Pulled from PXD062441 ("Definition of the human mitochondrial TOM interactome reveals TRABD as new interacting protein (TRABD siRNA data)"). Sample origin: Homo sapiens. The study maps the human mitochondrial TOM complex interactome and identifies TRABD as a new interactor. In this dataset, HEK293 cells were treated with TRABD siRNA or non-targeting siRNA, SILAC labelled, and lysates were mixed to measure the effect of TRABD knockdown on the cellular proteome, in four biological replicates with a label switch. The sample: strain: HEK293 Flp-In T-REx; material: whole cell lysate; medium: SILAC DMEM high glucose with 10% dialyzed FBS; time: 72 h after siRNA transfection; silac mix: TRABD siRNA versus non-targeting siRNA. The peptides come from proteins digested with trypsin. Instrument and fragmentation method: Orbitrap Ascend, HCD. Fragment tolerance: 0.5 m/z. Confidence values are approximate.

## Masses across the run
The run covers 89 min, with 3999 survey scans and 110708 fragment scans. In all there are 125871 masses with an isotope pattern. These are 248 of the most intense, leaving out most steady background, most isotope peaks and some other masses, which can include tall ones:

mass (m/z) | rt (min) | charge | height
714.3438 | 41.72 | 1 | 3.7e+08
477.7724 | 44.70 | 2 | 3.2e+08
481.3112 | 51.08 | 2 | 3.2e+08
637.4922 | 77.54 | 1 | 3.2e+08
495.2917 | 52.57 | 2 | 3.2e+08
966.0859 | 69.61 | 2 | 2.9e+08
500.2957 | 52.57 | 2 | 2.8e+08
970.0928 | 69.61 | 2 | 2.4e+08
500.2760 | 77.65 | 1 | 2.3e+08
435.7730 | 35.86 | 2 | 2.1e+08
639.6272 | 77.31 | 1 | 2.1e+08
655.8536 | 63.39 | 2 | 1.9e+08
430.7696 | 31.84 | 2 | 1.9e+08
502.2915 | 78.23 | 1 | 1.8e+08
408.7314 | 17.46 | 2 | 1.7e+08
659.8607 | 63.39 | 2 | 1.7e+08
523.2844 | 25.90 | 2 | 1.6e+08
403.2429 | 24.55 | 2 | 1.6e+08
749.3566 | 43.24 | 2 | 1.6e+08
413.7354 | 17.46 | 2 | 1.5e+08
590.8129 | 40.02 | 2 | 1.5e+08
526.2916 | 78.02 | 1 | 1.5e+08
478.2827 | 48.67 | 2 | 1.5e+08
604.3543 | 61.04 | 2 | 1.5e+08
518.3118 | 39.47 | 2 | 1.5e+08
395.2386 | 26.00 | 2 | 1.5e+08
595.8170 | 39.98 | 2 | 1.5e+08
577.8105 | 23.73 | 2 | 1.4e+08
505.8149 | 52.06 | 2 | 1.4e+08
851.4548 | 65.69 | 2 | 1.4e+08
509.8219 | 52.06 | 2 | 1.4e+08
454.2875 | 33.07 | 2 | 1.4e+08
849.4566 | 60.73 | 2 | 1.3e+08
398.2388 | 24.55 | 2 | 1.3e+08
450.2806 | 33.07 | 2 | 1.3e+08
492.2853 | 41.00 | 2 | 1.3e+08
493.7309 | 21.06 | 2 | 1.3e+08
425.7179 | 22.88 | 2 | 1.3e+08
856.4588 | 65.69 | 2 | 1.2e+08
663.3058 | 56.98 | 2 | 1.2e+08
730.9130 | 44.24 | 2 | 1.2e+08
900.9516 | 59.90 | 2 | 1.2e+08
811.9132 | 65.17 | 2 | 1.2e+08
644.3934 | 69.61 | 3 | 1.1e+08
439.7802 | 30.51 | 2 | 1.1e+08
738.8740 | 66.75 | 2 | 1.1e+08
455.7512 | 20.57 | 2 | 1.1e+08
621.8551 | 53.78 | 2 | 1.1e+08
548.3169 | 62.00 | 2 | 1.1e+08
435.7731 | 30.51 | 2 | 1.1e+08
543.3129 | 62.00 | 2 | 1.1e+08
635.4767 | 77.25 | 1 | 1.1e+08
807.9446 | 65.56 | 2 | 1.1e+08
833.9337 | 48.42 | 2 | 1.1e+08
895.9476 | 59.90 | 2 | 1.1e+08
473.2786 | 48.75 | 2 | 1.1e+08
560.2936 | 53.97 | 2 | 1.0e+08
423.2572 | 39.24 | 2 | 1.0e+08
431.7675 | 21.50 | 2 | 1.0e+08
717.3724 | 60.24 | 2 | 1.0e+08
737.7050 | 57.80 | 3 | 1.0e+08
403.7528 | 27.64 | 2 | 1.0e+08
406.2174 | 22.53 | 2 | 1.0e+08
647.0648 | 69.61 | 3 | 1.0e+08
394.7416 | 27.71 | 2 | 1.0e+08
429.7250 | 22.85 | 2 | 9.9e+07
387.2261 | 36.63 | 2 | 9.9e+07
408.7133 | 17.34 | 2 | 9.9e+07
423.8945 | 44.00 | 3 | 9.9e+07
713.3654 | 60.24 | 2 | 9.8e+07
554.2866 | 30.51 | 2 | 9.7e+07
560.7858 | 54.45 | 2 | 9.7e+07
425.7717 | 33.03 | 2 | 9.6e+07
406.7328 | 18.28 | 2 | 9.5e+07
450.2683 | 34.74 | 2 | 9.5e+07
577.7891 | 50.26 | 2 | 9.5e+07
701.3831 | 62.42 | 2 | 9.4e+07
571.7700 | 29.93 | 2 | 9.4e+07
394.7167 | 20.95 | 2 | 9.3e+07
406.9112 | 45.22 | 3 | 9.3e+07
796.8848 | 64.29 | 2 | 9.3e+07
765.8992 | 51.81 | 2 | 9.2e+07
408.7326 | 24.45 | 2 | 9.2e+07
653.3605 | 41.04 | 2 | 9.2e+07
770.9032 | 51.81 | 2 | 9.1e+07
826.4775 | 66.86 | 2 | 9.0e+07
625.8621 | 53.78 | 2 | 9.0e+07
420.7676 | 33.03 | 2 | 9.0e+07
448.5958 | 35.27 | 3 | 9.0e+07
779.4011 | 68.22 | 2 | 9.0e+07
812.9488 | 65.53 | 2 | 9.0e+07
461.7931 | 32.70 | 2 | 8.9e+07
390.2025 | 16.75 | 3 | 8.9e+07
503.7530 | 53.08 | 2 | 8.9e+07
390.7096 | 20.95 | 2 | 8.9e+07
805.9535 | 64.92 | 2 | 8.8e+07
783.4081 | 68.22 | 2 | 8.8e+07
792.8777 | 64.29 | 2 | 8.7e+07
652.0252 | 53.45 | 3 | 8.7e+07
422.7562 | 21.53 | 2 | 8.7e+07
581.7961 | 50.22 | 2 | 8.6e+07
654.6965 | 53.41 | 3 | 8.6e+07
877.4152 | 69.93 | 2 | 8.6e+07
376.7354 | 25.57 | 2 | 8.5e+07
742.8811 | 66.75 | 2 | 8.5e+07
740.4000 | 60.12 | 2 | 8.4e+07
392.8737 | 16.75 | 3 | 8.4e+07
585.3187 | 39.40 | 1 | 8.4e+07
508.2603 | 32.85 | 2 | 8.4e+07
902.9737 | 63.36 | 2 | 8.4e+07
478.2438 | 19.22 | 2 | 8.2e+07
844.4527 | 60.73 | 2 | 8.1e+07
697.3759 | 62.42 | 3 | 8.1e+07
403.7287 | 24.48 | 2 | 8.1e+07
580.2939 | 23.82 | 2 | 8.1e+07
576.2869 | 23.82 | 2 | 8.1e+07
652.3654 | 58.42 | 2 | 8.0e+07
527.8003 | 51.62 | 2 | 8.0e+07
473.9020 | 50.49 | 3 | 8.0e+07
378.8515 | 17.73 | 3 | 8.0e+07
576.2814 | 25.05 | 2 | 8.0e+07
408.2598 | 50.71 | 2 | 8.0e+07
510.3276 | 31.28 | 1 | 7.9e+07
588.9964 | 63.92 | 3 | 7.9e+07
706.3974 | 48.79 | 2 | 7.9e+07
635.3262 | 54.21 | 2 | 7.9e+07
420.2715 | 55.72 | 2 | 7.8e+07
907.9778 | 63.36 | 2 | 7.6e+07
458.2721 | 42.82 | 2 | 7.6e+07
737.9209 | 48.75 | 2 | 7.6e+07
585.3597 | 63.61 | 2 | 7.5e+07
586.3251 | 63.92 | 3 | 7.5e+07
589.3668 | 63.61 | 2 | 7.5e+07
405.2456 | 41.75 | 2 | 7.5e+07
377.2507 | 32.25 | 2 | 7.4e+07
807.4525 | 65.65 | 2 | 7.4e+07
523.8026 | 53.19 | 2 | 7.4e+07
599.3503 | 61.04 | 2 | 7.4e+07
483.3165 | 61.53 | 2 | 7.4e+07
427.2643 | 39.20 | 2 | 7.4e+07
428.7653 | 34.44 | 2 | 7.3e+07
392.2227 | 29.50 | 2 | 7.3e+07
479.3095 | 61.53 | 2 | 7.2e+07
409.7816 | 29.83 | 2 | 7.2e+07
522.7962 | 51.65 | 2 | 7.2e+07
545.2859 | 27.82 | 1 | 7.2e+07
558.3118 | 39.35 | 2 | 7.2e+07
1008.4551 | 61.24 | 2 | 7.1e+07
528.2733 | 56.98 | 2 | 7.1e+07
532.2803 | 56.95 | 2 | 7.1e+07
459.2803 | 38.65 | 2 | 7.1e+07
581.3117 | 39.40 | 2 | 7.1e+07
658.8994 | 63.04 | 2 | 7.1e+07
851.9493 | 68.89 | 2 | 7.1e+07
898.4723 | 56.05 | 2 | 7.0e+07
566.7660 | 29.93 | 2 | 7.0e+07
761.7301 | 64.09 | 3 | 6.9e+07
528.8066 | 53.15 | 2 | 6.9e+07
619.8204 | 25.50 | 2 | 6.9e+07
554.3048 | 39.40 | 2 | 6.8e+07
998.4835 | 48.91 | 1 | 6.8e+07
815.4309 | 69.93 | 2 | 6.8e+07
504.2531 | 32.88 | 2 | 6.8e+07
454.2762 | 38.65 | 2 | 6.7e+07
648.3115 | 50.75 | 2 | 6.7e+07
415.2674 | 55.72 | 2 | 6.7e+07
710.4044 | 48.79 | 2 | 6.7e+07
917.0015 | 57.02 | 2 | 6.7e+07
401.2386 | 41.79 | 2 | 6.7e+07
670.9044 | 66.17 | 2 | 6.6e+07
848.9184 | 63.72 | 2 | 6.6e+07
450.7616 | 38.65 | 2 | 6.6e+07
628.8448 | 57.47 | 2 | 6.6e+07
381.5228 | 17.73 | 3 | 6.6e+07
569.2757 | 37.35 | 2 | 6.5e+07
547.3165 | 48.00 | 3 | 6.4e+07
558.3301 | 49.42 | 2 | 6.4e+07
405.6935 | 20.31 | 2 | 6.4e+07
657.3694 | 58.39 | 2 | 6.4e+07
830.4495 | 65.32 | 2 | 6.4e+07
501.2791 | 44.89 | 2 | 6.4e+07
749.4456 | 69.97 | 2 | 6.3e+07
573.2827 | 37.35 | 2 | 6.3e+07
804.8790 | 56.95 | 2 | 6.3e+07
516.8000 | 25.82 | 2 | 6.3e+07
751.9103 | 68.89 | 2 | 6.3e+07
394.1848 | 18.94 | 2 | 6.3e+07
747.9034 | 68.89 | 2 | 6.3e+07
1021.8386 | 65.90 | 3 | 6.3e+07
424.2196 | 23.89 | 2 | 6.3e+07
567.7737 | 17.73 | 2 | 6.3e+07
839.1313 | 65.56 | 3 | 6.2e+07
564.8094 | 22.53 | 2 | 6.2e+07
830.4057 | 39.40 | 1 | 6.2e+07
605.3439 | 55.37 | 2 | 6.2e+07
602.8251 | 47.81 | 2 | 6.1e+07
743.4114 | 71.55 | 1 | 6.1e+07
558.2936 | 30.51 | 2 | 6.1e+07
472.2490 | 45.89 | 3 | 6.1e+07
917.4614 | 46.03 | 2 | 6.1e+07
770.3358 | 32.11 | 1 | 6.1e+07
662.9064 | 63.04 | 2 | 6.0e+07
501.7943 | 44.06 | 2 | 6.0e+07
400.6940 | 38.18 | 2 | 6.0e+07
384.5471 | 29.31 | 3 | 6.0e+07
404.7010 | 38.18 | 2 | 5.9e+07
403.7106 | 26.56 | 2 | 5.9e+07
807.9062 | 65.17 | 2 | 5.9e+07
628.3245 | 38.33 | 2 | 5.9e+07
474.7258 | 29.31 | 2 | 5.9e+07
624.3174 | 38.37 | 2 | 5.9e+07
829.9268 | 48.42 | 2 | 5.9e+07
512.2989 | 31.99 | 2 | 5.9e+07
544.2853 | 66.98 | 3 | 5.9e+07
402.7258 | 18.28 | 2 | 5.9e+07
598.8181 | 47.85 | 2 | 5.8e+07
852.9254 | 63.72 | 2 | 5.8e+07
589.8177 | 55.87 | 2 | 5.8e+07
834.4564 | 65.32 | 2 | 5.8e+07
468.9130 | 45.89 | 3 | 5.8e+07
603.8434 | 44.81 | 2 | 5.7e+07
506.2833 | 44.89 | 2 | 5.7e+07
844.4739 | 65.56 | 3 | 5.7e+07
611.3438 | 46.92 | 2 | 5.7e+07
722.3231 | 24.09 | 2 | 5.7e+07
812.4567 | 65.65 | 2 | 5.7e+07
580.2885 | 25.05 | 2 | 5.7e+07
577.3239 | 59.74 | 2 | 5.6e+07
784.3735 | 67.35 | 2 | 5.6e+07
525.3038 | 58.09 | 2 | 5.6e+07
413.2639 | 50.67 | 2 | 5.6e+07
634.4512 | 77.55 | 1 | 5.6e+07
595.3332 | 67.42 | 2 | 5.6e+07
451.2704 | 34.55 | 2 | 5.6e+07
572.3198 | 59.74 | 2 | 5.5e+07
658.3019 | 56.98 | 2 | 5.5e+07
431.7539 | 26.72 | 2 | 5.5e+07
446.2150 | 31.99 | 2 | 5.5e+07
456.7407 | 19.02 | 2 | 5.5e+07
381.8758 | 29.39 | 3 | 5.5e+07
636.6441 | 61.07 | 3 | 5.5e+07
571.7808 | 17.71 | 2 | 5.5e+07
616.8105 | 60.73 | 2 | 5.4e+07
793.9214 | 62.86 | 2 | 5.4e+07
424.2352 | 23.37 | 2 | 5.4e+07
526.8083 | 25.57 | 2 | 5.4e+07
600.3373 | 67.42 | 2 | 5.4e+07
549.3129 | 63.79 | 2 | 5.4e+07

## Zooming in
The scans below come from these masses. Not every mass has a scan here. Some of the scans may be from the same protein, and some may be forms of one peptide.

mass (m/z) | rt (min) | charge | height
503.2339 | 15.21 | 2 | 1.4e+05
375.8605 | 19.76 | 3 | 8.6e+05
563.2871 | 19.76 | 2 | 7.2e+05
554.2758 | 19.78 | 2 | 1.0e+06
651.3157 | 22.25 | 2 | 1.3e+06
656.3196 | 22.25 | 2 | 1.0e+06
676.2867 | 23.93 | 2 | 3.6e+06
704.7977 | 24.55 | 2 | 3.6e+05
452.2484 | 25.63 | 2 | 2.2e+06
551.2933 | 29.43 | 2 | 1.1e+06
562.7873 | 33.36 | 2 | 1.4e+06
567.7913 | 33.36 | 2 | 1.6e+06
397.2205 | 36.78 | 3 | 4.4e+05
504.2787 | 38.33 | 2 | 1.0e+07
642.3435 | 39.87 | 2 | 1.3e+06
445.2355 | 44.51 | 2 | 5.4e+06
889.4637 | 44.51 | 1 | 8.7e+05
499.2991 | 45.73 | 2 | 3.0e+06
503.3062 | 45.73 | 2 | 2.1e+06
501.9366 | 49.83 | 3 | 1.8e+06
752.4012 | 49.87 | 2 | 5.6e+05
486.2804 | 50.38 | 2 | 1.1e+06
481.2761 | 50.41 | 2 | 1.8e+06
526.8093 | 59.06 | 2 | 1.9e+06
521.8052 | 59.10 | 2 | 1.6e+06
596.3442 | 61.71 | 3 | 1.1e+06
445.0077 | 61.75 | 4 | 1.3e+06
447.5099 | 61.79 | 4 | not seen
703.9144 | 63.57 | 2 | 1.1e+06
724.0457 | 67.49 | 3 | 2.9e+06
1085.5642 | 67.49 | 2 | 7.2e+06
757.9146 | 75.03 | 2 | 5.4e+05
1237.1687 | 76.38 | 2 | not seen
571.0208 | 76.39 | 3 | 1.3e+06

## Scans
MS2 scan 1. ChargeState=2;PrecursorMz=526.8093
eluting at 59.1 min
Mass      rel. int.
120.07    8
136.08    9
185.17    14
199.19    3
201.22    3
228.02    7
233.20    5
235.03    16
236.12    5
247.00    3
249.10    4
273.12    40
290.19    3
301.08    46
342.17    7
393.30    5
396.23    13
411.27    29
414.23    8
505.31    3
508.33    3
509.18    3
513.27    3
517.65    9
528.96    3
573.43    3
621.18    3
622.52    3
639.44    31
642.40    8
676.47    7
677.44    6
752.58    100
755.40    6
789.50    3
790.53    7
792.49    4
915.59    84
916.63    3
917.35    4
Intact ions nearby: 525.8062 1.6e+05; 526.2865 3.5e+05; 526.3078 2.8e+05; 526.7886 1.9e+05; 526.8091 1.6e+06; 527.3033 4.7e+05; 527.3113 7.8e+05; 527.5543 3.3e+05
Peak labels:
y1+ 185.17
y3+ 411.27
y5+ 639.44
y6+ 752.58
y7+ 915.59
b2+ 301.08
b3+ 414.23
b5+ 642.40
b6+ 755.40
y3-H2O+ 393.30
y4-H2O+ 508.33
b3-H2O+ 396.23
a2+ 273.12
precursor-H2O++ 517.65
imm. Y 136.08
y7+ 13C 916.63
Possible sequences:
1. HYILDLLR[Label:13C(6)15N(4)] 0.99
From: Clustered mitochondria protein homolog (CLUH, O75153)

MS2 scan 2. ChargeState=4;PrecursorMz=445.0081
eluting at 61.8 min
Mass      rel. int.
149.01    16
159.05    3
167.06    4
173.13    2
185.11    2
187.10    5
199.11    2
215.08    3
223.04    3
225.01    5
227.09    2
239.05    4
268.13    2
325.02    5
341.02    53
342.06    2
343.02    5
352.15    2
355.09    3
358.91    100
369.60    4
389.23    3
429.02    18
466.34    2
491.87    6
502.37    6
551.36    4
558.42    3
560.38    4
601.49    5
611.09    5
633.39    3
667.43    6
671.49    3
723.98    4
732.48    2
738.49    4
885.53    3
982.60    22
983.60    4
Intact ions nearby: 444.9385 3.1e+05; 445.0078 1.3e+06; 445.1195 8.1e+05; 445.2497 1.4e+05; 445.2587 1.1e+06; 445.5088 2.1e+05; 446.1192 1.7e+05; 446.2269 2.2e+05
Peak labels:
y3+ 389.23
y4+ 502.37
y5+ 601.49
y6+ 738.49
y7+ 885.53
y8+ 982.60
y8++ 491.87
y9++ 560.38
y10++ 611.09
y11++ 667.43
y12++ 723.98
b2+ 159.05
y9-H2O++ 551.36
y8+ 13C 983.60
Possible sequences:
1. SAATLITHPFHVITLR 0.99
From: Mitochondrial carrier homolog 2 (MTCH2, Q9Y6C9)

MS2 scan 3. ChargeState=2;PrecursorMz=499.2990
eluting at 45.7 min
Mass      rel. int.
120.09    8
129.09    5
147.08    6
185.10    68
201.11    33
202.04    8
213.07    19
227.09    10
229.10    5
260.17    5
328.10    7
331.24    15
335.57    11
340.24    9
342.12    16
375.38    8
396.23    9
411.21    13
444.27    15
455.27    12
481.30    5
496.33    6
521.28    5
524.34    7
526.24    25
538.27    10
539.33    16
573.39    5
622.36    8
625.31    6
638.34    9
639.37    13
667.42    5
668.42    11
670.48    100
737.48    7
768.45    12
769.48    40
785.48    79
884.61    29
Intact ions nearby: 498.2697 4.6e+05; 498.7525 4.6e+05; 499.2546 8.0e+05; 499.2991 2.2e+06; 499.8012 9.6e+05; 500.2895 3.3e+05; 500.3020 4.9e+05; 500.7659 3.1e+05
Peak labels:
y1+ 147.08
y2+ 260.17
y3+ 331.24
y4+ 444.27
y5+ 573.39
y6+ 670.48
y7+ 785.48
y8+ 884.61
b2+ 213.07
b3+ 328.10
b6+ 667.42
y1-H2O+ 129.09
y7-NH3+ 768.45
a2+ 185.10
a5+ 526.24
a6+ 639.37
Possible sequences:
1. IVDPEIALK 0.99
From: Cleavage stimulation factor subunit 2 (CSTF2, P33240)

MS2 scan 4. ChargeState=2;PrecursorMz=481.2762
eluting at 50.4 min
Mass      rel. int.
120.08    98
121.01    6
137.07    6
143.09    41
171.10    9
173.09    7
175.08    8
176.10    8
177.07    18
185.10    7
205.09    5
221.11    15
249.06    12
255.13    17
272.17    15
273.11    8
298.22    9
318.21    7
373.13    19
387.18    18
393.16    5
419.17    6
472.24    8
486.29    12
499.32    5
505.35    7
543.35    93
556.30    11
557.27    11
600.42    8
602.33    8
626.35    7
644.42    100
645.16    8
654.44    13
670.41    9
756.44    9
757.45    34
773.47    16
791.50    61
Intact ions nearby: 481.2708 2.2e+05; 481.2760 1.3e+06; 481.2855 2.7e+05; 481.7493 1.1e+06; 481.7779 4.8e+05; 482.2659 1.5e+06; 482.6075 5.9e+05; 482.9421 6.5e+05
Peak labels:
y1+ 175.08
y2+ 272.17
y3+ 373.13
y4+ 486.29
y5+ 543.35
y6+ 644.42
y7+ 791.50
b2+ 171.10
b3+ 318.21
b4+ 419.17
y2-NH3+ 255.13
y6-H2O+ 626.35
y7-H2O+ 773.47
y7-H2O++ 387.18
a2+ 143.09
precursor-H2O++ 472.24
imm. F 120.08
Possible sequences:
1. GLFTGLTPR 0.99
From: Mitochondrial carrier homolog 2 (MTCH2, Q9Y6C9)

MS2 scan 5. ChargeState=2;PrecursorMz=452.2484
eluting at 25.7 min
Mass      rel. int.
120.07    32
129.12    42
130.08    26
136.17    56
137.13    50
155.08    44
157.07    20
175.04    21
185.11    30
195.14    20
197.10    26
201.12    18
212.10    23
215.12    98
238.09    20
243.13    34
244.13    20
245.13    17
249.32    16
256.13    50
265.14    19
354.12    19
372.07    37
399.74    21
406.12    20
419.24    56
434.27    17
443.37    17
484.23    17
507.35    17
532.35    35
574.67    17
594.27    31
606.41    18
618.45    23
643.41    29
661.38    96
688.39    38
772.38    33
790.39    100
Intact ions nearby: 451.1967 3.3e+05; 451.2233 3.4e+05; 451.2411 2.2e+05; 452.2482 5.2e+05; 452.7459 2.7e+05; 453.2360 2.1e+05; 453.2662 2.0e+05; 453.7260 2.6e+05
Peak labels:
y1+ 155.08
y2+ 256.13
y3+ 419.24
y4+ 532.35
y5+ 661.38
y6+ 790.39
b2+ 243.13
b3+ 372.07
y2-H2O+ 238.09
b3-H2O+ 354.12
a2+ 215.12
precursor-H2O++ 443.37
imm. Y 136.17
Possible sequences:
1. LEELYTK[Label:13C(6)15N(2)] 0.99
From: 26S proteasome non-ATPase regulatory subunit 13 (PSMD13, Q9UNM6)

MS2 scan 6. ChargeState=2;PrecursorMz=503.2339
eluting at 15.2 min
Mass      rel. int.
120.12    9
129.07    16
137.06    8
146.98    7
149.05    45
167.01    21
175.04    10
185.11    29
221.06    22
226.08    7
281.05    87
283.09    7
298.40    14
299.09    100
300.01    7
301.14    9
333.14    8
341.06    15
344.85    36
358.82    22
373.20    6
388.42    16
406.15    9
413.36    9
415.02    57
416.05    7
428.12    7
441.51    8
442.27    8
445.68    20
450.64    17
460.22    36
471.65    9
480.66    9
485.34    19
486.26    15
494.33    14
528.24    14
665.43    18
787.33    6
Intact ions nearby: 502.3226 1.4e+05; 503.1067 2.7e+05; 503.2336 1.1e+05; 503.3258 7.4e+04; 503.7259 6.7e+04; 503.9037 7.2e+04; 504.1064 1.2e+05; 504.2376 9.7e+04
Peak labels:
y3+ 413.36
y4+ 528.24
y5+ 665.43
y5++ 333.14
y7++ 445.68
b3+ 341.06
y1-H2O+ 167.01
y2-NH3+ 283.09
b4-H2O+ 460.22
y1+ or a2+ 185.11
precursor-H2O++ 494.33
Possible sequences:
1. DPQHDLDR[Label:13C(6)15N(4)] 0.99
From: Cytochrome b-c1 complex subunit Rieske, mitochondrial (UQCRFS1, P47985) (or a close relative)

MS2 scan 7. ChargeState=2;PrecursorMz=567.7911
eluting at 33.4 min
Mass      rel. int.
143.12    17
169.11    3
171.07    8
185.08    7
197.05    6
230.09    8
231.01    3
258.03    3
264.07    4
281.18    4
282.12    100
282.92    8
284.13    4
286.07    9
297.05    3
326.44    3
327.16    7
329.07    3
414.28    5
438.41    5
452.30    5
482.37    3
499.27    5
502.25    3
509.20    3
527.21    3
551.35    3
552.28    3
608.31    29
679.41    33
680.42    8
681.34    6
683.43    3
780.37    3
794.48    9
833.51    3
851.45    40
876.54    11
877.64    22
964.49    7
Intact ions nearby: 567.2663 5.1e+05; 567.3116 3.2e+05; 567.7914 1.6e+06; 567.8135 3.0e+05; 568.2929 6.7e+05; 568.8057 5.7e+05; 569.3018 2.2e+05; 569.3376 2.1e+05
Peak labels:
y1+ 185.08
y2+ 282.12
y5+ 608.31
y6+ 679.41
y7+ 794.48
y8+ 851.45
y9+ 964.49
b2+ 171.07
b6+ 527.21
y8-H2O+ 833.51
b6-H2O+ 509.20
a2+ 143.12
a6+ 499.27
y6+ 13C 680.42
Possible sequences:
1. GLLGDAPNDPR[Label:13C(6)15N(4)] 0.99
From: Cleavage stimulation factor subunit 2 (CSTF2, P33240) (or a close relative)

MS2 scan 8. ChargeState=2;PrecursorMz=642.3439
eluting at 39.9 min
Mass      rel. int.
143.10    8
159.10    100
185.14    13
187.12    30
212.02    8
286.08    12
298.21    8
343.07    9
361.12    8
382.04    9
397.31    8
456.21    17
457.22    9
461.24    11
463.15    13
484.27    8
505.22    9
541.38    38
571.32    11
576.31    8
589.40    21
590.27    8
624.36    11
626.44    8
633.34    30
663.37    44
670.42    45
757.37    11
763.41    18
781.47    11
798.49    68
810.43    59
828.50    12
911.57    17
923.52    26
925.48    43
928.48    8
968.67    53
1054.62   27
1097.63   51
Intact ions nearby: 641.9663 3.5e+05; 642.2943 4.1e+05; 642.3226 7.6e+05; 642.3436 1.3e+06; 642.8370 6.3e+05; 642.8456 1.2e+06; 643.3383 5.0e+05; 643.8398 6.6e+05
Peak labels:
y1+ 185.14
y3+ 397.31
y4+ 484.27
y5+ 541.38
y6+ 670.42
y7+ 798.49
y8+ 911.57
y8++ 456.21
y9+ 968.67
y10+ 1097.63
b2+ 187.12
y7-NH3+ 781.47
a2+ 159.10
precursor-H2O++ 633.34
Possible sequences:
1. SVEGLQEGSVLR[Label:13C(6)15N(4)] 0.99
From: Clustered mitochondria protein homolog (CLUH, O75153)

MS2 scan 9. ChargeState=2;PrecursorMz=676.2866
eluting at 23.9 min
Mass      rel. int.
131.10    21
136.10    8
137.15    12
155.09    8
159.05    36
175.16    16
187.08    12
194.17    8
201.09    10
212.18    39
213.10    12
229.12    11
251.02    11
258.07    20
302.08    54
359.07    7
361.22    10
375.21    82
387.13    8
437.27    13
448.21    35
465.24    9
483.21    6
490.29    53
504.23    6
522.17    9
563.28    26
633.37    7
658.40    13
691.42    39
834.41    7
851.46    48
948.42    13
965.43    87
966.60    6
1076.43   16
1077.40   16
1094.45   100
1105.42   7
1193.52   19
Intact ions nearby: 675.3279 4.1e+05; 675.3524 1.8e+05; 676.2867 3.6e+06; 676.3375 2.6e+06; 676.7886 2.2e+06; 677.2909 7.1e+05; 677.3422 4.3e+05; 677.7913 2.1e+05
Peak labels:
y1+ 175.16
y2+ 361.22
y3+ 448.21
y4+ 563.28
y5+ 691.42
y6+ 851.46
y7+ 965.43
y8+ 1094.45
y9+ 1193.52
b3+ 258.07
b4+ 387.13
y6-NH3+ 834.41
y7-NH3+ 948.42
y8-H2O+ 1076.43
a2+ 131.10
a4+ 359.07
y7+ 13C 966.60
Possible sequences:
1. SAVENC[Carbamidomethyl]QDSWR 0.99
From: 6-phosphogluconate dehydrogenase, decarboxylating (PGD, P52209)

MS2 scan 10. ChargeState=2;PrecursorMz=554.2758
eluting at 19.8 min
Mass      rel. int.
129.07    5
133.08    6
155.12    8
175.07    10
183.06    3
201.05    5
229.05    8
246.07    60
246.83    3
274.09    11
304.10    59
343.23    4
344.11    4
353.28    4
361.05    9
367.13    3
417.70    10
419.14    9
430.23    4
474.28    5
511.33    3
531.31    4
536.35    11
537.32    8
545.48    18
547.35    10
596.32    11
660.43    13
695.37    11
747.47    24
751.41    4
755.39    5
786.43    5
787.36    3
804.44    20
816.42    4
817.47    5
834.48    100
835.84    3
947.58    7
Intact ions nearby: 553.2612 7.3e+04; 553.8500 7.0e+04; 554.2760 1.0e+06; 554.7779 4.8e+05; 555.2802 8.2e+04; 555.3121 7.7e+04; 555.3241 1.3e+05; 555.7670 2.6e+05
Peak labels:
y1+ 175.07
y2+ 304.10
y3+ 419.14
y4+ 547.35
y5+ 660.43
y6+ 747.47
y7+ 834.48
y7++ 417.70
y8+ 947.58
y8++ 474.28
b2+ 274.09
b3+ 361.05
b7+ 804.44
y7-H2O+ 816.42
y7-NH3+ 817.47
b3-H2O+ 343.23
b4-H2O+ 430.23
b7-H2O+ 786.43
a1+ 133.08
a2+ 246.07
precursor-H2O++ 545.48
Possible sequences:
1. C[Carbamidomethyl]LSSLKDER 0.99
From: 6-phosphogluconate dehydrogenase, decarboxylating (PGD, P52209)

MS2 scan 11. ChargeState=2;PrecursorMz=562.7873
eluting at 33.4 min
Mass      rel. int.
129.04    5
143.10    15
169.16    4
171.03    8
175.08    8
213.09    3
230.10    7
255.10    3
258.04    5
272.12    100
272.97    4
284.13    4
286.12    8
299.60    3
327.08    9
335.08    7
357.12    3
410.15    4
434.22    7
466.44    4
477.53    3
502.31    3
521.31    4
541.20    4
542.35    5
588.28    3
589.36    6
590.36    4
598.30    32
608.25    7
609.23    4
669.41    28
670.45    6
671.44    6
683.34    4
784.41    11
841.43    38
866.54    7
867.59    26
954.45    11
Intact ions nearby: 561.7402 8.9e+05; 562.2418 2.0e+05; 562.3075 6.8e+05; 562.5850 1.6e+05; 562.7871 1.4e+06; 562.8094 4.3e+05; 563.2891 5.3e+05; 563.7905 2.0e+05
Relative to scan 7, the neutral mass is about 10.01 Da lighter. Recurring here: that scan's b2+. Shifted by that mass: that scan's y1+ to 175.08, y2+ to 272.12, y5+ to 598.30, y6+ to 669.41, y7+ to 784.41.
Peak labels:
y1+ 175.08
y2+ 272.12
y5+ 598.30
y5++ 299.60
y6+ 669.41
y6++ 335.08
y7+ 784.41
y8+ 841.43
y9+ 954.45
b2+ 171.03
b3+ 284.13
y2-NH3+ 255.10
a2+ 143.10
y6+ 13C 670.45
Possible sequences:
1. GLLGDAPNDPR 0.99
From: Cleavage stimulation factor subunit 2 (CSTF2, P33240) (or a close relative)

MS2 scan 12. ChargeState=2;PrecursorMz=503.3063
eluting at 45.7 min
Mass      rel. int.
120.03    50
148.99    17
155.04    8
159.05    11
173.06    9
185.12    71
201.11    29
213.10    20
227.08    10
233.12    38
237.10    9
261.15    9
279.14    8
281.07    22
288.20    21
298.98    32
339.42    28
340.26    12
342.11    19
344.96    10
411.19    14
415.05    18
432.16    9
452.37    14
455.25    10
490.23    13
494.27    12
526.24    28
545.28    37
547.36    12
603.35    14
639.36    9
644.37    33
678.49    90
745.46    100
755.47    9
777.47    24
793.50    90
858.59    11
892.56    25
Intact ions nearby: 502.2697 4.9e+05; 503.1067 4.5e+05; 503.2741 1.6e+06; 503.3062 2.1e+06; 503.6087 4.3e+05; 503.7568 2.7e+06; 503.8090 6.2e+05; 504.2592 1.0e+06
Against scan 3, the neutral mass is about 8.01 Da heavier. The peaks in common include that scan's b2+. Moved by the same mass: scan 3's y1+ to 155.04, y3+ to 339.42, y4+ to 452.37, y6+ to 678.49, y7+ to 793.50.
Peak labels:
y1+ 155.04
y3+ 339.42
y4+ 452.37
y6+ 678.49
y7+ 793.50
y8+ 892.56
b2+ 213.10
a2+ 185.12
a6+ 639.36
precursor-H2O++ 494.27
Possible sequences:
1. IVDPEIALK[Label:13C(6)15N(2)] 0.99
From: Cleavage stimulation factor subunit 2 (CSTF2, P33240)

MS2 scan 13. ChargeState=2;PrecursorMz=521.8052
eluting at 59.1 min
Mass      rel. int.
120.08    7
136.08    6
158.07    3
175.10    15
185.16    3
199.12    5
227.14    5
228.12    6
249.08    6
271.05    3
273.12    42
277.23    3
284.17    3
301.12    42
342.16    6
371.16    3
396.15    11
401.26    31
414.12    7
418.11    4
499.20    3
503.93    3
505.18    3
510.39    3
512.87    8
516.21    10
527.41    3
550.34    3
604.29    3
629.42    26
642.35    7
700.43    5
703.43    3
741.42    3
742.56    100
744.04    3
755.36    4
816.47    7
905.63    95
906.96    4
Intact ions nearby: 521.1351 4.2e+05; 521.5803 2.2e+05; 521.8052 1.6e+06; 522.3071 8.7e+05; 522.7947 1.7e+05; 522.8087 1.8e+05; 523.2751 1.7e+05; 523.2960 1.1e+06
Relative to scan 1, this peptide measures about 10.01 Da lighter. Recurring here: that scan's b2+, b3+, b5+ and b6+. Moved by the same mass: that scan's y1+ to 175.10, y3+ to 401.26, y5+ to 629.42, y6+ to 742.56, y7+ to 905.63.
Peak labels:
y1+ 175.10
y3+ 401.26
y4+ 516.21
y5+ 629.42
y6+ 742.56
y7+ 905.63
b2+ 301.12
b3+ 414.12
b4+ 527.41
b5+ 642.35
b6+ 755.36
y1-NH3+ 158.07
b3-H2O+ 396.15
a2+ 273.12
precursor-H2O++ 512.87
imm. Y 136.08
Possible sequences:
1. HYILDLLR 0.99
From: Clustered mitochondria protein homolog (CLUH, O75153)

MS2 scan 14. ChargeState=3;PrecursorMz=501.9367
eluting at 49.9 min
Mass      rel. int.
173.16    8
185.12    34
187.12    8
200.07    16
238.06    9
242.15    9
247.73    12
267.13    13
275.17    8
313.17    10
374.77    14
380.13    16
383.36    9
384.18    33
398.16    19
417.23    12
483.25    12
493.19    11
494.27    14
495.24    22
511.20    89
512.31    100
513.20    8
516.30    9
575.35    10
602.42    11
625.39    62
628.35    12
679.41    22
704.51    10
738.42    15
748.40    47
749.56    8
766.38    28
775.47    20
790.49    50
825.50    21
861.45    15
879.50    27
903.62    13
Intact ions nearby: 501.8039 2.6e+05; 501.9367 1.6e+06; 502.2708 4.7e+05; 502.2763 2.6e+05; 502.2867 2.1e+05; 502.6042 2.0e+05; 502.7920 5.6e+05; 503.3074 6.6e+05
Peak labels:
y1+ 185.12
y2+ 313.17
y3+ 384.18
y4+ 512.31
y5+ 625.39
y6+ 738.42
y7+ 825.50
b2+ 267.13
b3+ 398.16
b3++ 200.07
b4+ 511.20
b6+ 679.41
b7+ 766.38
b8+ 879.50
y4-NH3+ 495.24
b3-H2O+ 380.13
b4-H2O+ 493.19
b7-H2O+ 748.40
b7-H2O++ 374.77
b8-H2O+ 861.45
a4+ 483.25
y4-H2O+ or b4-NH3+ 494.27
y4+ 13C 513.20
b7-H2O+ 13C 749.56
Possible sequences:
1. HEMLPASLIQAQR[Label:13C(6)15N(4)] 0.99
From: 6-phosphogluconate dehydrogenase, decarboxylating (PGD, P52209)

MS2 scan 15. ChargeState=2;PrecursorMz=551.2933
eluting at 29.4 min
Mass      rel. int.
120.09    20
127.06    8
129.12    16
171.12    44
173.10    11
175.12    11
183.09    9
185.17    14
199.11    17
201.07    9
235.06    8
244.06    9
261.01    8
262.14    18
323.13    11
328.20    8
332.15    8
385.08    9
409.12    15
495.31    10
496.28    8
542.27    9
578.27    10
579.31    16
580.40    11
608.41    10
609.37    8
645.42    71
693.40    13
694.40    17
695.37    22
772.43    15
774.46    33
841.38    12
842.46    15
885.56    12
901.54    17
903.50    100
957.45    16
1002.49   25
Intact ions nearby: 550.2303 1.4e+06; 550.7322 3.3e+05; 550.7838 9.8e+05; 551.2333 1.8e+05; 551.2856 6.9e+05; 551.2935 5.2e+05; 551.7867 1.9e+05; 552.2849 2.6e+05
Peak labels:
y1+ 185.17
y5+ 645.42
y5++ 323.13
y6+ 774.46
y7+ 903.50
y8+ 1002.49
b2+ 199.11
b3+ 328.20
a2+ 171.12
precursor-H2O++ 542.27
Possible sequences:
1. VVEEPYTVR[Label:13C(6)15N(4)] 0.99
From: Clustered mitochondria protein homolog (CLUH, O75153)

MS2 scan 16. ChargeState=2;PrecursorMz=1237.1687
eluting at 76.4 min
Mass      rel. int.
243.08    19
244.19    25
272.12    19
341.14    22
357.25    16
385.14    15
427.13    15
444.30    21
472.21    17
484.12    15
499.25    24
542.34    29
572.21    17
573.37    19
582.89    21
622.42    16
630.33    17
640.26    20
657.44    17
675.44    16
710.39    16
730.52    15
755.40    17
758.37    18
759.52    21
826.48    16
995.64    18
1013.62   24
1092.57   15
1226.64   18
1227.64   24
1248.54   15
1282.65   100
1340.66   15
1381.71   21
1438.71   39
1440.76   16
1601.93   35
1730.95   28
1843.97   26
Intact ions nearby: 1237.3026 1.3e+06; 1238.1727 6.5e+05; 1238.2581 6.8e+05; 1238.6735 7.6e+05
Peak labels:
y5+ 573.37
y7+ 759.52
y12+ 1282.65
y13+ 1381.71
y14+ 1438.71
y15+ 1601.93
y16+ 1730.95
y17+ 1843.97
b4+ 472.21
b6+ 630.33
b10+ 1092.57
y3-H2O+ 385.14
b3-H2O+ 341.14
a4+ 444.30
Possible sequences:
1. WTAISALEYGVPVTLIGEAVFAR[Label:13C(6)15N(4)] 0.90
From: 6-phosphogluconate dehydrogenase, decarboxylating (PGD, P52209)

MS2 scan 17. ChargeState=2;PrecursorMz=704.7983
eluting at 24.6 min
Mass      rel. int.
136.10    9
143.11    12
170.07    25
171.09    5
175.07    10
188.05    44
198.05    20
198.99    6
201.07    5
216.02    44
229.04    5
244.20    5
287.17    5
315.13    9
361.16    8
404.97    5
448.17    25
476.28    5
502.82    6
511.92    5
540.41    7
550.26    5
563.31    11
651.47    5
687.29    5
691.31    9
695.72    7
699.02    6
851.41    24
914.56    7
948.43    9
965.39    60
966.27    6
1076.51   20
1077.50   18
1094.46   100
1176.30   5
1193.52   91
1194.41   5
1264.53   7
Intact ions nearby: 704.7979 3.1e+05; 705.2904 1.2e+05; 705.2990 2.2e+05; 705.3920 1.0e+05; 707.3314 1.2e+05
Compared with scan 9, the neutral mass is about 57.02 Da heavier. Shared peaks include that scan's y2+, y3+, y4+, y5+, y6+, y7+, y8+ and y9+. Shifted by that mass: scan 9's b3+ to 315.13.
Peak labels:
y1+ 175.07
y2+ 361.16
y3+ 448.17
y4+ 563.31
y5+ 691.31
y6+ 851.41
y7+ 965.39
y8+ 1094.46
y9+ 1193.52
y10+ 1264.53
b2+ 216.02
b3+ 315.13
y7-NH3+ 948.43
y8-H2O+ 1076.51
b2-H2O+ 198.05
a2+ 188.05
a3+ 287.17
precursor-H2O++ 695.72
y7+ 13C 966.27
y9+ 13C 1194.41
Possible sequences:
1. [Carbamidomethyl]-SAVENC[Carbamidomethyl]QDSWR 0.80
2. something else 0.20
From: 6-phosphogluconate dehydrogenase, decarboxylating (PGD, P52209), if the peptide is right

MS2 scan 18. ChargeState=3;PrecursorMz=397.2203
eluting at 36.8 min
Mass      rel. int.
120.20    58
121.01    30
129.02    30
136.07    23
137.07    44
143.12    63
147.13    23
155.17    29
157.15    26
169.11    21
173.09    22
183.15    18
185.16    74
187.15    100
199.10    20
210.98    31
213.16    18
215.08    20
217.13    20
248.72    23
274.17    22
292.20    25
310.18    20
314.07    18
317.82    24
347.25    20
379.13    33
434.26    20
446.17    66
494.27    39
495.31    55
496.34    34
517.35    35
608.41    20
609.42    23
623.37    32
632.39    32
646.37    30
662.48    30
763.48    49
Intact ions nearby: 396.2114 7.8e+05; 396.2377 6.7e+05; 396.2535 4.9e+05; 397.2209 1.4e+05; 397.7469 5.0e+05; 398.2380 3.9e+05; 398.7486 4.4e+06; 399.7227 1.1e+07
Peak labels:
y1+ 155.17
y2+ 292.20
y4+ 446.17
y5+ 517.35
y6+ 632.39
y7+ 763.48
b2+ 213.16
y1-H2O+ 137.07
y2-H2O+ 274.17
a2+ 185.16
Possible sequences:
1. VITLMDAPGHK[Label:13C(6)15N(2)] 0.99
From: HBS1-like protein (HBS1L, Q9Y450)

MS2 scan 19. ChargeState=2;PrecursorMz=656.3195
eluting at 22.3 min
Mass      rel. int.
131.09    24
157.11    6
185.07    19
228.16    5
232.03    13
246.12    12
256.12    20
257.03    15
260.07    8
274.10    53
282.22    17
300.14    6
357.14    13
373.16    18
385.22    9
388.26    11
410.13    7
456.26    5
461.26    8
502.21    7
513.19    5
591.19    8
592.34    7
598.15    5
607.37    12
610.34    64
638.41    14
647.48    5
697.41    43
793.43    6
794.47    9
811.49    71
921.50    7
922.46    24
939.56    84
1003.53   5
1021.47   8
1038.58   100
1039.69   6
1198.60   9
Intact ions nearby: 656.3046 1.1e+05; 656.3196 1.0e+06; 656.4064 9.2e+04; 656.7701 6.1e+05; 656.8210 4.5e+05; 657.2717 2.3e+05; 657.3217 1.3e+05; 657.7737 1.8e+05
Peak labels:
y1+ 185.07
y3+ 385.22
y4+ 513.19
y5+ 610.34
y6+ 697.41
y7+ 811.49
y8+ 939.56
y9+ 1038.58
y10+ 1198.60
b2+ 274.10
b3+ 373.16
y7-H2O+ 793.43
y7-NH3+ 794.47
y8-H2O+ 921.50
y8-NH3+ 922.46
y8-H2O++ 461.26
y9-NH3+ 1021.47
b5-NH3+ 598.15
a2+ 246.12
b2-H2O+ or y2+ 256.12
precursor-H2O++ 647.48
y9+ 13C 1039.69
Possible sequences:
1. LC[Carbamidomethyl]VQNSPQEAR[Label:13C(6)15N(4)] 0.99
From: Cleavage stimulation factor subunit 2 (CSTF2, P33240)

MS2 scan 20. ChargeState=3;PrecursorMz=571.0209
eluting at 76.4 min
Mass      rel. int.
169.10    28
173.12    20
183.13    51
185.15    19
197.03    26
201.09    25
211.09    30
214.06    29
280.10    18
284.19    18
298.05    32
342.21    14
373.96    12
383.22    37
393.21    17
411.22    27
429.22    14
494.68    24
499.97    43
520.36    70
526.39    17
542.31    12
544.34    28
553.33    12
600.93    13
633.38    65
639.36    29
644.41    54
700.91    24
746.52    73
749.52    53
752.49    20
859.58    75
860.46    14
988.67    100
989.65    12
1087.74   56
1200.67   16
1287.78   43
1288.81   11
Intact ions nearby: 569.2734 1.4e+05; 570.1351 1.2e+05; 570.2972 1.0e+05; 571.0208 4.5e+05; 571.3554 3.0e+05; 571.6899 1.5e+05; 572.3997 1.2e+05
Peak labels:
y1+ 185.15
y2+ 284.19
y3+ 383.22
y4+ 520.36
y5+ 633.38
y6+ 746.52
y6++ 373.96
y7+ 859.58
y8+ 988.67
y9+ 1087.74
y9++ 544.34
y10+ 1200.67
y10++ 600.93
y11+ 1287.78
y11++ 644.41
y12++ 700.91
y13++ 749.52
y13+++ 499.97
b2+ 214.06
b2-NH3+ 197.03
y7+ 13C 860.46
y8+ 13C 989.65
y11+ 13C 1288.81
Possible sequences:
1. VNPLSLVEIILHVVR[Label:13C(6)15N(4)] 0.99
From: 26S proteasome non-ATPase regulatory subunit 13 (PSMD13, Q9UNM6)

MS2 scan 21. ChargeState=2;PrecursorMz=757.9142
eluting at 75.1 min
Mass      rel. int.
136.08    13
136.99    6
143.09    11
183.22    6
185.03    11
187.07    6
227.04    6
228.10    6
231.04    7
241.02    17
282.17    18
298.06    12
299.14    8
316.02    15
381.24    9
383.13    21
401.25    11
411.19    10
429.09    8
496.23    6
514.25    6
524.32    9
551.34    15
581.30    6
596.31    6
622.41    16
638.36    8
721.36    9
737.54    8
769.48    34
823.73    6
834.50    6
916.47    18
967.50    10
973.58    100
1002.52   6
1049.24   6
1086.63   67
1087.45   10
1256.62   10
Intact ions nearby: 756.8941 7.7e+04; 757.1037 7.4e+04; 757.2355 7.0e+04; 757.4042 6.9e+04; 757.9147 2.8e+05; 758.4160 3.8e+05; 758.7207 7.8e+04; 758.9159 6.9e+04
Peak labels:
y1+ 185.03
y2+ 282.17
y3+ 381.24
y5+ 551.34
y6+ 622.41
y7+ 769.48
y8+ 916.47
y9+ 973.58
y10+ 1086.63
y12+ 1256.62
b3+ 316.02
b4+ 429.09
b2-H2O+ 241.02
b3-H2O+ 298.06
b4-H2O+ 411.19
b5-H2O+ 524.32
b6-H2O+ 581.30
a2+ 231.04
a4+ 401.25
a5+ 514.25
y10+ 13C 1087.45
Possible sequences:
1. EEGILGFFAGLVPR[Label:13C(6)15N(4)] 0.99
From: Mitochondrial carrier homolog 2 (MTCH2, Q9Y6C9)

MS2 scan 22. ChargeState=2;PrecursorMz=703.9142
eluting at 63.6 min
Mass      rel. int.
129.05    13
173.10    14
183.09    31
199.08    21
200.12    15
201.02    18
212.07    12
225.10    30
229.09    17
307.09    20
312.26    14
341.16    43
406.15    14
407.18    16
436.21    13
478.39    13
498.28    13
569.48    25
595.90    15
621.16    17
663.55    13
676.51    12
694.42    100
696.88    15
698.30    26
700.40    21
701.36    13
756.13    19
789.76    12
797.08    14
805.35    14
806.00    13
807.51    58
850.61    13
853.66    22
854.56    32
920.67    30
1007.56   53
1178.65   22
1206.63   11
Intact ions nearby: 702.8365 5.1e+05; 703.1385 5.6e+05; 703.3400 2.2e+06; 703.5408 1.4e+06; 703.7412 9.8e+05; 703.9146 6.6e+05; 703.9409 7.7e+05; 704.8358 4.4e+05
Peak labels:
y6+ 694.42
y7+ 807.51
y8+ 920.67
y9+ 1007.56
y11+ 1206.63
b2+ 201.02
y6-H2O+ 676.51
b2-H2O+ 183.09
b9-NH3+ 850.61
a2+ 173.10
Possible sequences:
1. VTAQSIIPGILER[Label:13C(6)15N(4)] 0.90
From: Clustered mitochondria protein homolog (CLUH, O75153)

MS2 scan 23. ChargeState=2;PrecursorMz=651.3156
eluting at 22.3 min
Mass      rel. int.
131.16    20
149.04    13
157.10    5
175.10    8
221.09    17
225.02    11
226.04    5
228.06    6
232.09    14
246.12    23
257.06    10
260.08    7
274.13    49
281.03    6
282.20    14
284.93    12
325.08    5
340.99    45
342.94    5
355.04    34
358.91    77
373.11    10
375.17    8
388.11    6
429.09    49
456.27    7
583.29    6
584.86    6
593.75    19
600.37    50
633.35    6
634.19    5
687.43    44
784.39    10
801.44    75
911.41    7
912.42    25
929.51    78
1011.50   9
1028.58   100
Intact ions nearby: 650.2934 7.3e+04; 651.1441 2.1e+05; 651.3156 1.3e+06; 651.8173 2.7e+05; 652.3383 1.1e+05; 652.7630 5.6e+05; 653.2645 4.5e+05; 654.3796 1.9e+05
Compared with scan 19, this peptide measures about 10.01 Da lighter. Shared peaks include that scan's b2+ and b3+. Moved by the same mass: that scan's y1+ to 175.10, y3+ to 375.17, y5+ to 600.37, y6+ to 687.43, y7+ to 801.44.
Peak labels:
y1+ 175.10
y3+ 375.17
y5+ 600.37
y6+ 687.43
y7+ 801.44
y8+ 929.51
y9+ 1028.58
b2+ 274.13
b3+ 373.11
y1-H2O+ 157.10
y2-H2O+ 228.06
y5-NH3+ 583.29
y7-NH3+ 784.39
y8-H2O+ 911.41
y8-NH3+ 912.42
y8-H2O++ 456.27
y9-NH3+ 1011.50
y2+ or a2+ 246.12
Possible sequences:
1. LC[Carbamidomethyl]VQNSPQEAR 0.99
From: Cleavage stimulation factor subunit 2 (CSTF2, P33240)

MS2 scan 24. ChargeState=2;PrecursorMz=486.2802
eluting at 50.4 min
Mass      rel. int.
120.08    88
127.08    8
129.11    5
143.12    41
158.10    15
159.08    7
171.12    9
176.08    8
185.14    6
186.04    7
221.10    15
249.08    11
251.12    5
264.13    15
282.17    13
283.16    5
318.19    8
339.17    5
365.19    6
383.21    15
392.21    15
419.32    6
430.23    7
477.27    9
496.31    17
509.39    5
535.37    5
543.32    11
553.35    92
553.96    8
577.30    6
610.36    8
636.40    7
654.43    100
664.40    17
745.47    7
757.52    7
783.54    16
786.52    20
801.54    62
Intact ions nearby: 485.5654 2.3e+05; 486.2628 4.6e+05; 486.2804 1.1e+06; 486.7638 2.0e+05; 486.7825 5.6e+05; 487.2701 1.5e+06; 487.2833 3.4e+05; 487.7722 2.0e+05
Compared with scan 4, the neutral mass is about 10.01 Da heavier. Shared peaks include scan 4's b2+, b3+ and b4+. Moved by the same mass: that scan's y1+ to 185.14, y2+ to 282.17, y3+ to 383.21, y4+ to 496.31, y5+ to 553.35.
Peak labels:
y1+ 185.14
y2+ 282.17
y3+ 383.21
y4+ 496.31
y5+ 553.35
y6+ 654.43
y7+ 801.54
b2+ 171.12
b3+ 318.19
b4+ 419.32
y2-H2O+ 264.13
y3-H2O+ 365.19
y5-H2O+ 535.37
y6-H2O+ 636.40
y7-H2O+ 783.54
y7-H2O++ 392.21
a2+ 143.12
precursor-H2O++ 477.27
imm. F 120.08
Possible sequences:
1. GLFTGLTPR[Label:13C(6)15N(4)] 0.99
From: Mitochondrial carrier homolog 2 (MTCH2, Q9Y6C9)

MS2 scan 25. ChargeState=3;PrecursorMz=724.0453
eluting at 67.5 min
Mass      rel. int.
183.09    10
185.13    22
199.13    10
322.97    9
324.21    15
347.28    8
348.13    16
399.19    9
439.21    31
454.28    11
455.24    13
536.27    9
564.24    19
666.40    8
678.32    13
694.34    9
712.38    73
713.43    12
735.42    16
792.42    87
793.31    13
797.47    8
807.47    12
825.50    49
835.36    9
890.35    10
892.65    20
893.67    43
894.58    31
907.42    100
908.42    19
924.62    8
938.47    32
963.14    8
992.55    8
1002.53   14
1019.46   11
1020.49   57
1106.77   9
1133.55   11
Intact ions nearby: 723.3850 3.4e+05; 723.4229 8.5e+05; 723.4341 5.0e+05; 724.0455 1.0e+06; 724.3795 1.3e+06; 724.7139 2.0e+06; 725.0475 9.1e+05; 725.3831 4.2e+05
Peak labels:
y1+ 185.13
y2+ 348.13
y4+ 564.24
y5+ 678.32
y6+ 735.42
y7+ 792.42
y8+ 907.42
y8++ 454.28
y9+ 1020.49
y10+ 1133.55
b5+ 536.27
b9+ 924.62
y8-NH3+ 890.35
y9-H2O+ 1002.53
y7+ 13C 793.31
y8+ 13C 908.42
Possible sequences:
1. LVPLLDTGDIIIDGGNSEYR[Label:13C(6)15N(4)] 0.99
From: 6-phosphogluconate dehydrogenase, decarboxylating (PGD, P52209)

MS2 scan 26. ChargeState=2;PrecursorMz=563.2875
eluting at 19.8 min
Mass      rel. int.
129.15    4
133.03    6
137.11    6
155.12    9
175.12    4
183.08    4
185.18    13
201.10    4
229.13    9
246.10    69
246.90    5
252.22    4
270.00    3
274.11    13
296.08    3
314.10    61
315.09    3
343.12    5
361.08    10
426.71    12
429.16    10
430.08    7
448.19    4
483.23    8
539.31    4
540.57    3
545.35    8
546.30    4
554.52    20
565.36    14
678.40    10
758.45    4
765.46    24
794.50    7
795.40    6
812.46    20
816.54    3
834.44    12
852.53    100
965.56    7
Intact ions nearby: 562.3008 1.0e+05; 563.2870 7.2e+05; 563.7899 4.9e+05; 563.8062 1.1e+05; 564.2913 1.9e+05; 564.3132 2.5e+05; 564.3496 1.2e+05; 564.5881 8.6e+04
Compared with scan 10, this peptide measures about 18.02 Da heavier. Recurring here: that scan's b2+ and b3+. Shifted by that mass, divided by the ion's charge: scan 10's y4+ to 565.36, y5+ to 678.40, y6+ to 765.46, y7+ to 852.53, y7++ to 426.71.
Peak labels:
y1+ 185.18
y2+ 314.10
y3+ 429.16
y4+ 565.36
y5+ 678.40
y6+ 765.46
y7+ 852.53
y7++ 426.71
y8+ 965.56
y8++ 483.23
b2+ 274.11
b3+ 361.08
b4+ 448.19
b7+ 812.46
y2-H2O+ 296.08
y7-H2O+ 834.44
b3-H2O+ 343.12
b7-H2O+ 794.50
a1+ 133.03
a2+ 246.10
precursor-H2O++ 554.52
Possible sequences:
1. C[Carbamidomethyl]LSSLK[Label:13C(6)15N(2)]DER[Label:13C(6)15N(4)] 0.99
From: 6-phosphogluconate dehydrogenase, decarboxylating (PGD, P52209)

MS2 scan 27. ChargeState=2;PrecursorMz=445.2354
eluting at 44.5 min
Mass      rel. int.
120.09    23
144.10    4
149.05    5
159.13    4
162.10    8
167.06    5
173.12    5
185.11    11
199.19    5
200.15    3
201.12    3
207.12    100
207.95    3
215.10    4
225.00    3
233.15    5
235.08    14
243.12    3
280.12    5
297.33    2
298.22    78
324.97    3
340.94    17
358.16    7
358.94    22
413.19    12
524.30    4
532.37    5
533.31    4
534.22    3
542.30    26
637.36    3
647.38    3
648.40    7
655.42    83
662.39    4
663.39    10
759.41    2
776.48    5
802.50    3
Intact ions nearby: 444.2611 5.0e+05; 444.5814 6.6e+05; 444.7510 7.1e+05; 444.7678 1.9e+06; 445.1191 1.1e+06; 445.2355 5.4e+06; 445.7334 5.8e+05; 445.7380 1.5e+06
Peak labels:
y1+ 185.11
y2+ 298.22
y3+ 413.19
y4+ 542.30
y5+ 655.42
y6+ 802.50
b2+ 235.08
y1-H2O+ 167.06
y2-H2O+ 280.12
y4-H2O+ 524.30
y5-H2O+ 637.36
a2+ 207.12
imm. F 120.09
Possible sequences:
1. SFLEDIR[Label:13C(6)15N(4)] 0.99
From: 6-phosphogluconate dehydrogenase, decarboxylating (PGD, P52209)

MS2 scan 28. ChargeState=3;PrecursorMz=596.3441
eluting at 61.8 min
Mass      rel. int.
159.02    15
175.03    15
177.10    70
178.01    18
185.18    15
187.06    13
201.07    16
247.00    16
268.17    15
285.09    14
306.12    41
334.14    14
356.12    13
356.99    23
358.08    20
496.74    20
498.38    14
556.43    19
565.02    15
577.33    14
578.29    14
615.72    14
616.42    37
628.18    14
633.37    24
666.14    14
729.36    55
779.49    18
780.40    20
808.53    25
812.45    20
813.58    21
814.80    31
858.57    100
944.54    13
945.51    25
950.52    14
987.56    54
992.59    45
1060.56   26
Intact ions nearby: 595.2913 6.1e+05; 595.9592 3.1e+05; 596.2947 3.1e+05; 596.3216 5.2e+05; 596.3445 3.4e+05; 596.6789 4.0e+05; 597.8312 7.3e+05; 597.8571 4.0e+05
Against scan 2, this peptide measures about 10.01 Da heavier. Recurring here: scan 2's b2+. Shifted by that mass, divided by the ion's charge: that scan's y8+ to 992.59, y8++ to 496.74, y10++ to 615.72, y12++ to 729.36.
Peak labels:
y1+ 185.18
y5++ 306.12
y8+ 992.59
y8++ 496.74
y10++ 615.72
y12++ 729.36
y13++ 779.49
y14++ 814.80
b2+ 159.02
y9-H2O++ 556.43
Possible sequences:
1. SAATLITHPFHVITLR[Label:13C(6)15N(4)] 0.99
From: Mitochondrial carrier homolog 2 (MTCH2, Q9Y6C9)

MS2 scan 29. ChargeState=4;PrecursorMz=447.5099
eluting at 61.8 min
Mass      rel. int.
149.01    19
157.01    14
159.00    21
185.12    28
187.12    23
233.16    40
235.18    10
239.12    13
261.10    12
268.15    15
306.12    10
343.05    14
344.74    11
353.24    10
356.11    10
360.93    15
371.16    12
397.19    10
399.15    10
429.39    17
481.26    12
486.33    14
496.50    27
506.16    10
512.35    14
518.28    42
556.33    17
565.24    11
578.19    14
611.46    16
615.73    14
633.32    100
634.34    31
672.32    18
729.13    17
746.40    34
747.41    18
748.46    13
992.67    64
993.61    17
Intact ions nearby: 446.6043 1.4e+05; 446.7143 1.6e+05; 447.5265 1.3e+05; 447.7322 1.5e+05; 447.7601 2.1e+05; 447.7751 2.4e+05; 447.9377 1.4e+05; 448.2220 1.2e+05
Same neutral mass as scan 28, in a different charge state and at about the same time. Recurring here: scan 28's b2+, y1+, y8+, y10++ and y12++.
Peak labels:
y1+ 185.12
y3+ 399.15
y4+ 512.35
y5+ 611.46
y6+ 748.46
y8+ 992.67
y9++ 565.24
y10++ 615.73
y11++ 672.32
y12++ 729.13
y12+++ 486.33
b2+ 159.00
y9-H2O++ 556.33
y8+ 13C 993.61
Possible sequences:
1. SAATLITHPFHVITLR[Label:13C(6)15N(4)] 0.99
From: Mitochondrial carrier homolog 2 (MTCH2, Q9Y6C9)

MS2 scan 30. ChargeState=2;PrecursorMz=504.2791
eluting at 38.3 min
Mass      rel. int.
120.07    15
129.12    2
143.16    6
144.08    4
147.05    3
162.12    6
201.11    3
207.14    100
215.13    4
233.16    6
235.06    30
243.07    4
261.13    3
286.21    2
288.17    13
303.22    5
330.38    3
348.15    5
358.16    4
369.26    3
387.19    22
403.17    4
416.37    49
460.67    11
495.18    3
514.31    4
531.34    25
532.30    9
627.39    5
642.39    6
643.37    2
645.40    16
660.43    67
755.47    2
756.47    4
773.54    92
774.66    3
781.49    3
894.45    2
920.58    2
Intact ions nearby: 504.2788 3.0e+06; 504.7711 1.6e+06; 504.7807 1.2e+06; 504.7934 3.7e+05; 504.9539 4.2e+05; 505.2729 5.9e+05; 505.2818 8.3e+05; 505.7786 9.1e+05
Compared with scan 27, this peptide measures about 118.09 Da heavier. Recurring here: that scan's b2+. Moved by the same mass: scan 27's y1+ to 303.22 (y2+ here), y2+ to 416.37 (y3+ here), y3+ to 531.34 (y4+ here), y4+ to 660.43 (y5+ here), y5+ to 773.54 (y6+ here).
Peak labels:
y1+ 147.05
y2+ 303.22
y3+ 416.37
y4+ 531.34
y5+ 660.43
y6+ 773.54
y6++ 387.19
y7+ 920.58
y7++ 460.67
b2+ 235.06
b3+ 348.15
y1-H2O+ 129.12
y2-NH3+ 286.21
y4-NH3+ 514.31
y5-H2O+ 642.39
y6-H2O+ 755.47
y6-NH3+ 756.47
b3-H2O+ 330.38
a2+ 207.14
imm. F 120.07
y4+ 13C 532.30
y6+ 13C 774.66
Possible sequences:
1. SFLEDIRK 0.99
From: 6-phosphogluconate dehydrogenase, decarboxylating (PGD, P52209)

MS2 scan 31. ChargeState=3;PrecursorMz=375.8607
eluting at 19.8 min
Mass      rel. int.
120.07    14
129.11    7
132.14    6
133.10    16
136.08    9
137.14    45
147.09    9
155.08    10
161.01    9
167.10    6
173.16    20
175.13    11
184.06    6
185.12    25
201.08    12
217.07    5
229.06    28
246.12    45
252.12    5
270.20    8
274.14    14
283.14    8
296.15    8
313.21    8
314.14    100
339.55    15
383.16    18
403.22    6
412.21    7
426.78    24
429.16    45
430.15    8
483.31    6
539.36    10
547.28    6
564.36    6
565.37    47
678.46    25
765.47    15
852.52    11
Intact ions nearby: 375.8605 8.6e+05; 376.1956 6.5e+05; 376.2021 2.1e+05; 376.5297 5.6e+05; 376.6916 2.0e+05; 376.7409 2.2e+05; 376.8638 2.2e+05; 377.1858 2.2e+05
The same neutral mass as scan 26, in a different charge state and at about the same time. Recurring here: scan 26's y2+, y3+, y4+, y5+, y6+, y7+, y7++ and y8++.
Peak labels:
y1+ 185.12
y2+ 314.14
y3+ 429.16
y4+ 565.37
y4++ 283.14
y5+ 678.46
y6+ 765.47
y6++ 383.16
y7+ 852.52
y7++ 426.78
y8++ 483.31
b2+ 274.14
y1-H2O+ 167.10
y2-H2O+ 296.15
y3-NH3+ 412.21
y4-H2O+ 547.28
a1+ 133.10
a2+ 246.12
y3+ 13C 430.15
Possible sequences:
1. C[Carbamidomethyl]LSSLK[Label:13C(6)15N(2)]DER[Label:13C(6)15N(4)] 0.99
From: 6-phosphogluconate dehydrogenase, decarboxylating (PGD, P52209)

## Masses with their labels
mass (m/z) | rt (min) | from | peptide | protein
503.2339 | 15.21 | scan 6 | DPQHDLDR[Label:13C(6)15N(4)] | UQCRFS1 (or a close relative)
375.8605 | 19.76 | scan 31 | C[Carbamidomethyl]LSSLK[Label:13C(6)15N(2)]DER[Label:13C(6)15N(4)] | PGD
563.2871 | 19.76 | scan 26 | C[Carbamidomethyl]LSSLK[Label:13C(6)15N(2)]DER[Label:13C(6)15N(4)] | PGD
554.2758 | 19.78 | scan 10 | C[Carbamidomethyl]LSSLKDER | PGD
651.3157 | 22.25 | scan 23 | LC[Carbamidomethyl]VQNSPQEAR | CSTF2
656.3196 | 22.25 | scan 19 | LC[Carbamidomethyl]VQNSPQEAR[Label:13C(6)15N(4)] | CSTF2
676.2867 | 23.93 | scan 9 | SAVENC[Carbamidomethyl]QDSWR | PGD
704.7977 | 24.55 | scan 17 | [Carbamidomethyl]-SAVENC[Carbamidomethyl]QDSWR (uncertain) | PGD, if the peptide is right
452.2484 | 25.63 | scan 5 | LEELYTK[Label:13C(6)15N(2)] | PSMD13
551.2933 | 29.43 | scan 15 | VVEEPYTVR[Label:13C(6)15N(4)] | CLUH
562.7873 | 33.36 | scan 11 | GLLGDAPNDPR | CSTF2 (or a close relative)
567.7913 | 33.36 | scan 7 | GLLGDAPNDPR[Label:13C(6)15N(4)] | CSTF2 (or a close relative)
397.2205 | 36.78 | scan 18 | VITLMDAPGHK[Label:13C(6)15N(2)] | HBS1L
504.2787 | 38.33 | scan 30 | SFLEDIRK | PGD
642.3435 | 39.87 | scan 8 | SVEGLQEGSVLR[Label:13C(6)15N(4)] | CLUH
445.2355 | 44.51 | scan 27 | SFLEDIR[Label:13C(6)15N(4)] | PGD
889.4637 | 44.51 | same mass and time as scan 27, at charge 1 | SFLEDIR[Label:13C(6)15N(4)] | PGD
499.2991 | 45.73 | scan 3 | IVDPEIALK | CSTF2
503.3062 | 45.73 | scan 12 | IVDPEIALK[Label:13C(6)15N(2)] | CSTF2
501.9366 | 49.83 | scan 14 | HEMLPASLIQAQR[Label:13C(6)15N(4)] | PGD
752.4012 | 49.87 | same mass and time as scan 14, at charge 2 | HEMLPASLIQAQR[Label:13C(6)15N(4)] | PGD
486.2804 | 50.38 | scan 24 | GLFTGLTPR[Label:13C(6)15N(4)] | MTCH2
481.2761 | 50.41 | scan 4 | GLFTGLTPR | MTCH2
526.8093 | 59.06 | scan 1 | HYILDLLR[Label:13C(6)15N(4)] | CLUH
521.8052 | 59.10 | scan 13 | HYILDLLR | CLUH
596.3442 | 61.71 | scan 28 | SAATLITHPFHVITLR[Label:13C(6)15N(4)] | MTCH2
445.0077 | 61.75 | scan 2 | SAATLITHPFHVITLR | MTCH2
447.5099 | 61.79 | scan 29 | SAATLITHPFHVITLR[Label:13C(6)15N(4)] | MTCH2
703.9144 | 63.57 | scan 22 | VTAQSIIPGILER[Label:13C(6)15N(4)] | CLUH
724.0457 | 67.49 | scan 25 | LVPLLDTGDIIIDGGNSEYR[Label:13C(6)15N(4)] | PGD
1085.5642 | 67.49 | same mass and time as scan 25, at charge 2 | LVPLLDTGDIIIDGGNSEYR[Label:13C(6)15N(4)] | PGD
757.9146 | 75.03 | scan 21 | EEGILGFFAGLVPR[Label:13C(6)15N(4)] | MTCH2
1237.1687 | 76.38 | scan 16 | WTAISALEYGVPVTLIGEAVFAR[Label:13C(6)15N(4)] | PGD
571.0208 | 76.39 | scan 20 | VNPLSLVEIILHVVR[Label:13C(6)15N(4)] | PSMD13

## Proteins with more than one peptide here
- Scans 1, 8, 13, 15 and 22: 4 peptides of Clustered mitochondria protein homolog (CLUH, O75153). These scans cover residues 106-126, 482-494 and 561-568 of its 1309 residues.
- Scans 2, 4, 21, 24, 28 and 29: 3 peptides of Mitochondrial carrier homolog 2 (MTCH2, Q9Y6C9). These scans cover residues 69-77, 132-147 and 172-185 of its 303 residues.
- Scans 3, 7, 11, 12, 19 and 23: 3 peptides of Cleavage stimulation factor subunit 2 (CSTF2, P33240). These scans cover residues 149-159, 181-189 and 320-330 of its 577 residues. 1 of the peptides could also come from a close relative.
- Scans 5 and 20: 2 peptides of 26S proteasome non-ATPase regulatory subunit 13 (PSMD13, Q9UNM6). These scans cover residues 25-31 and 71-85 of its 376 residues.
- Scans 9, 10, 14, 16, 25, 26, 27, 30 and 31: 7 peptides of 6-phosphogluconate dehydrogenase, decarboxylating (PGD, P52209). These scans cover residues 88-107, 266-297, 318-325, 397-407 and 435-447 of its 483 residues. Scan 17 may belong here too.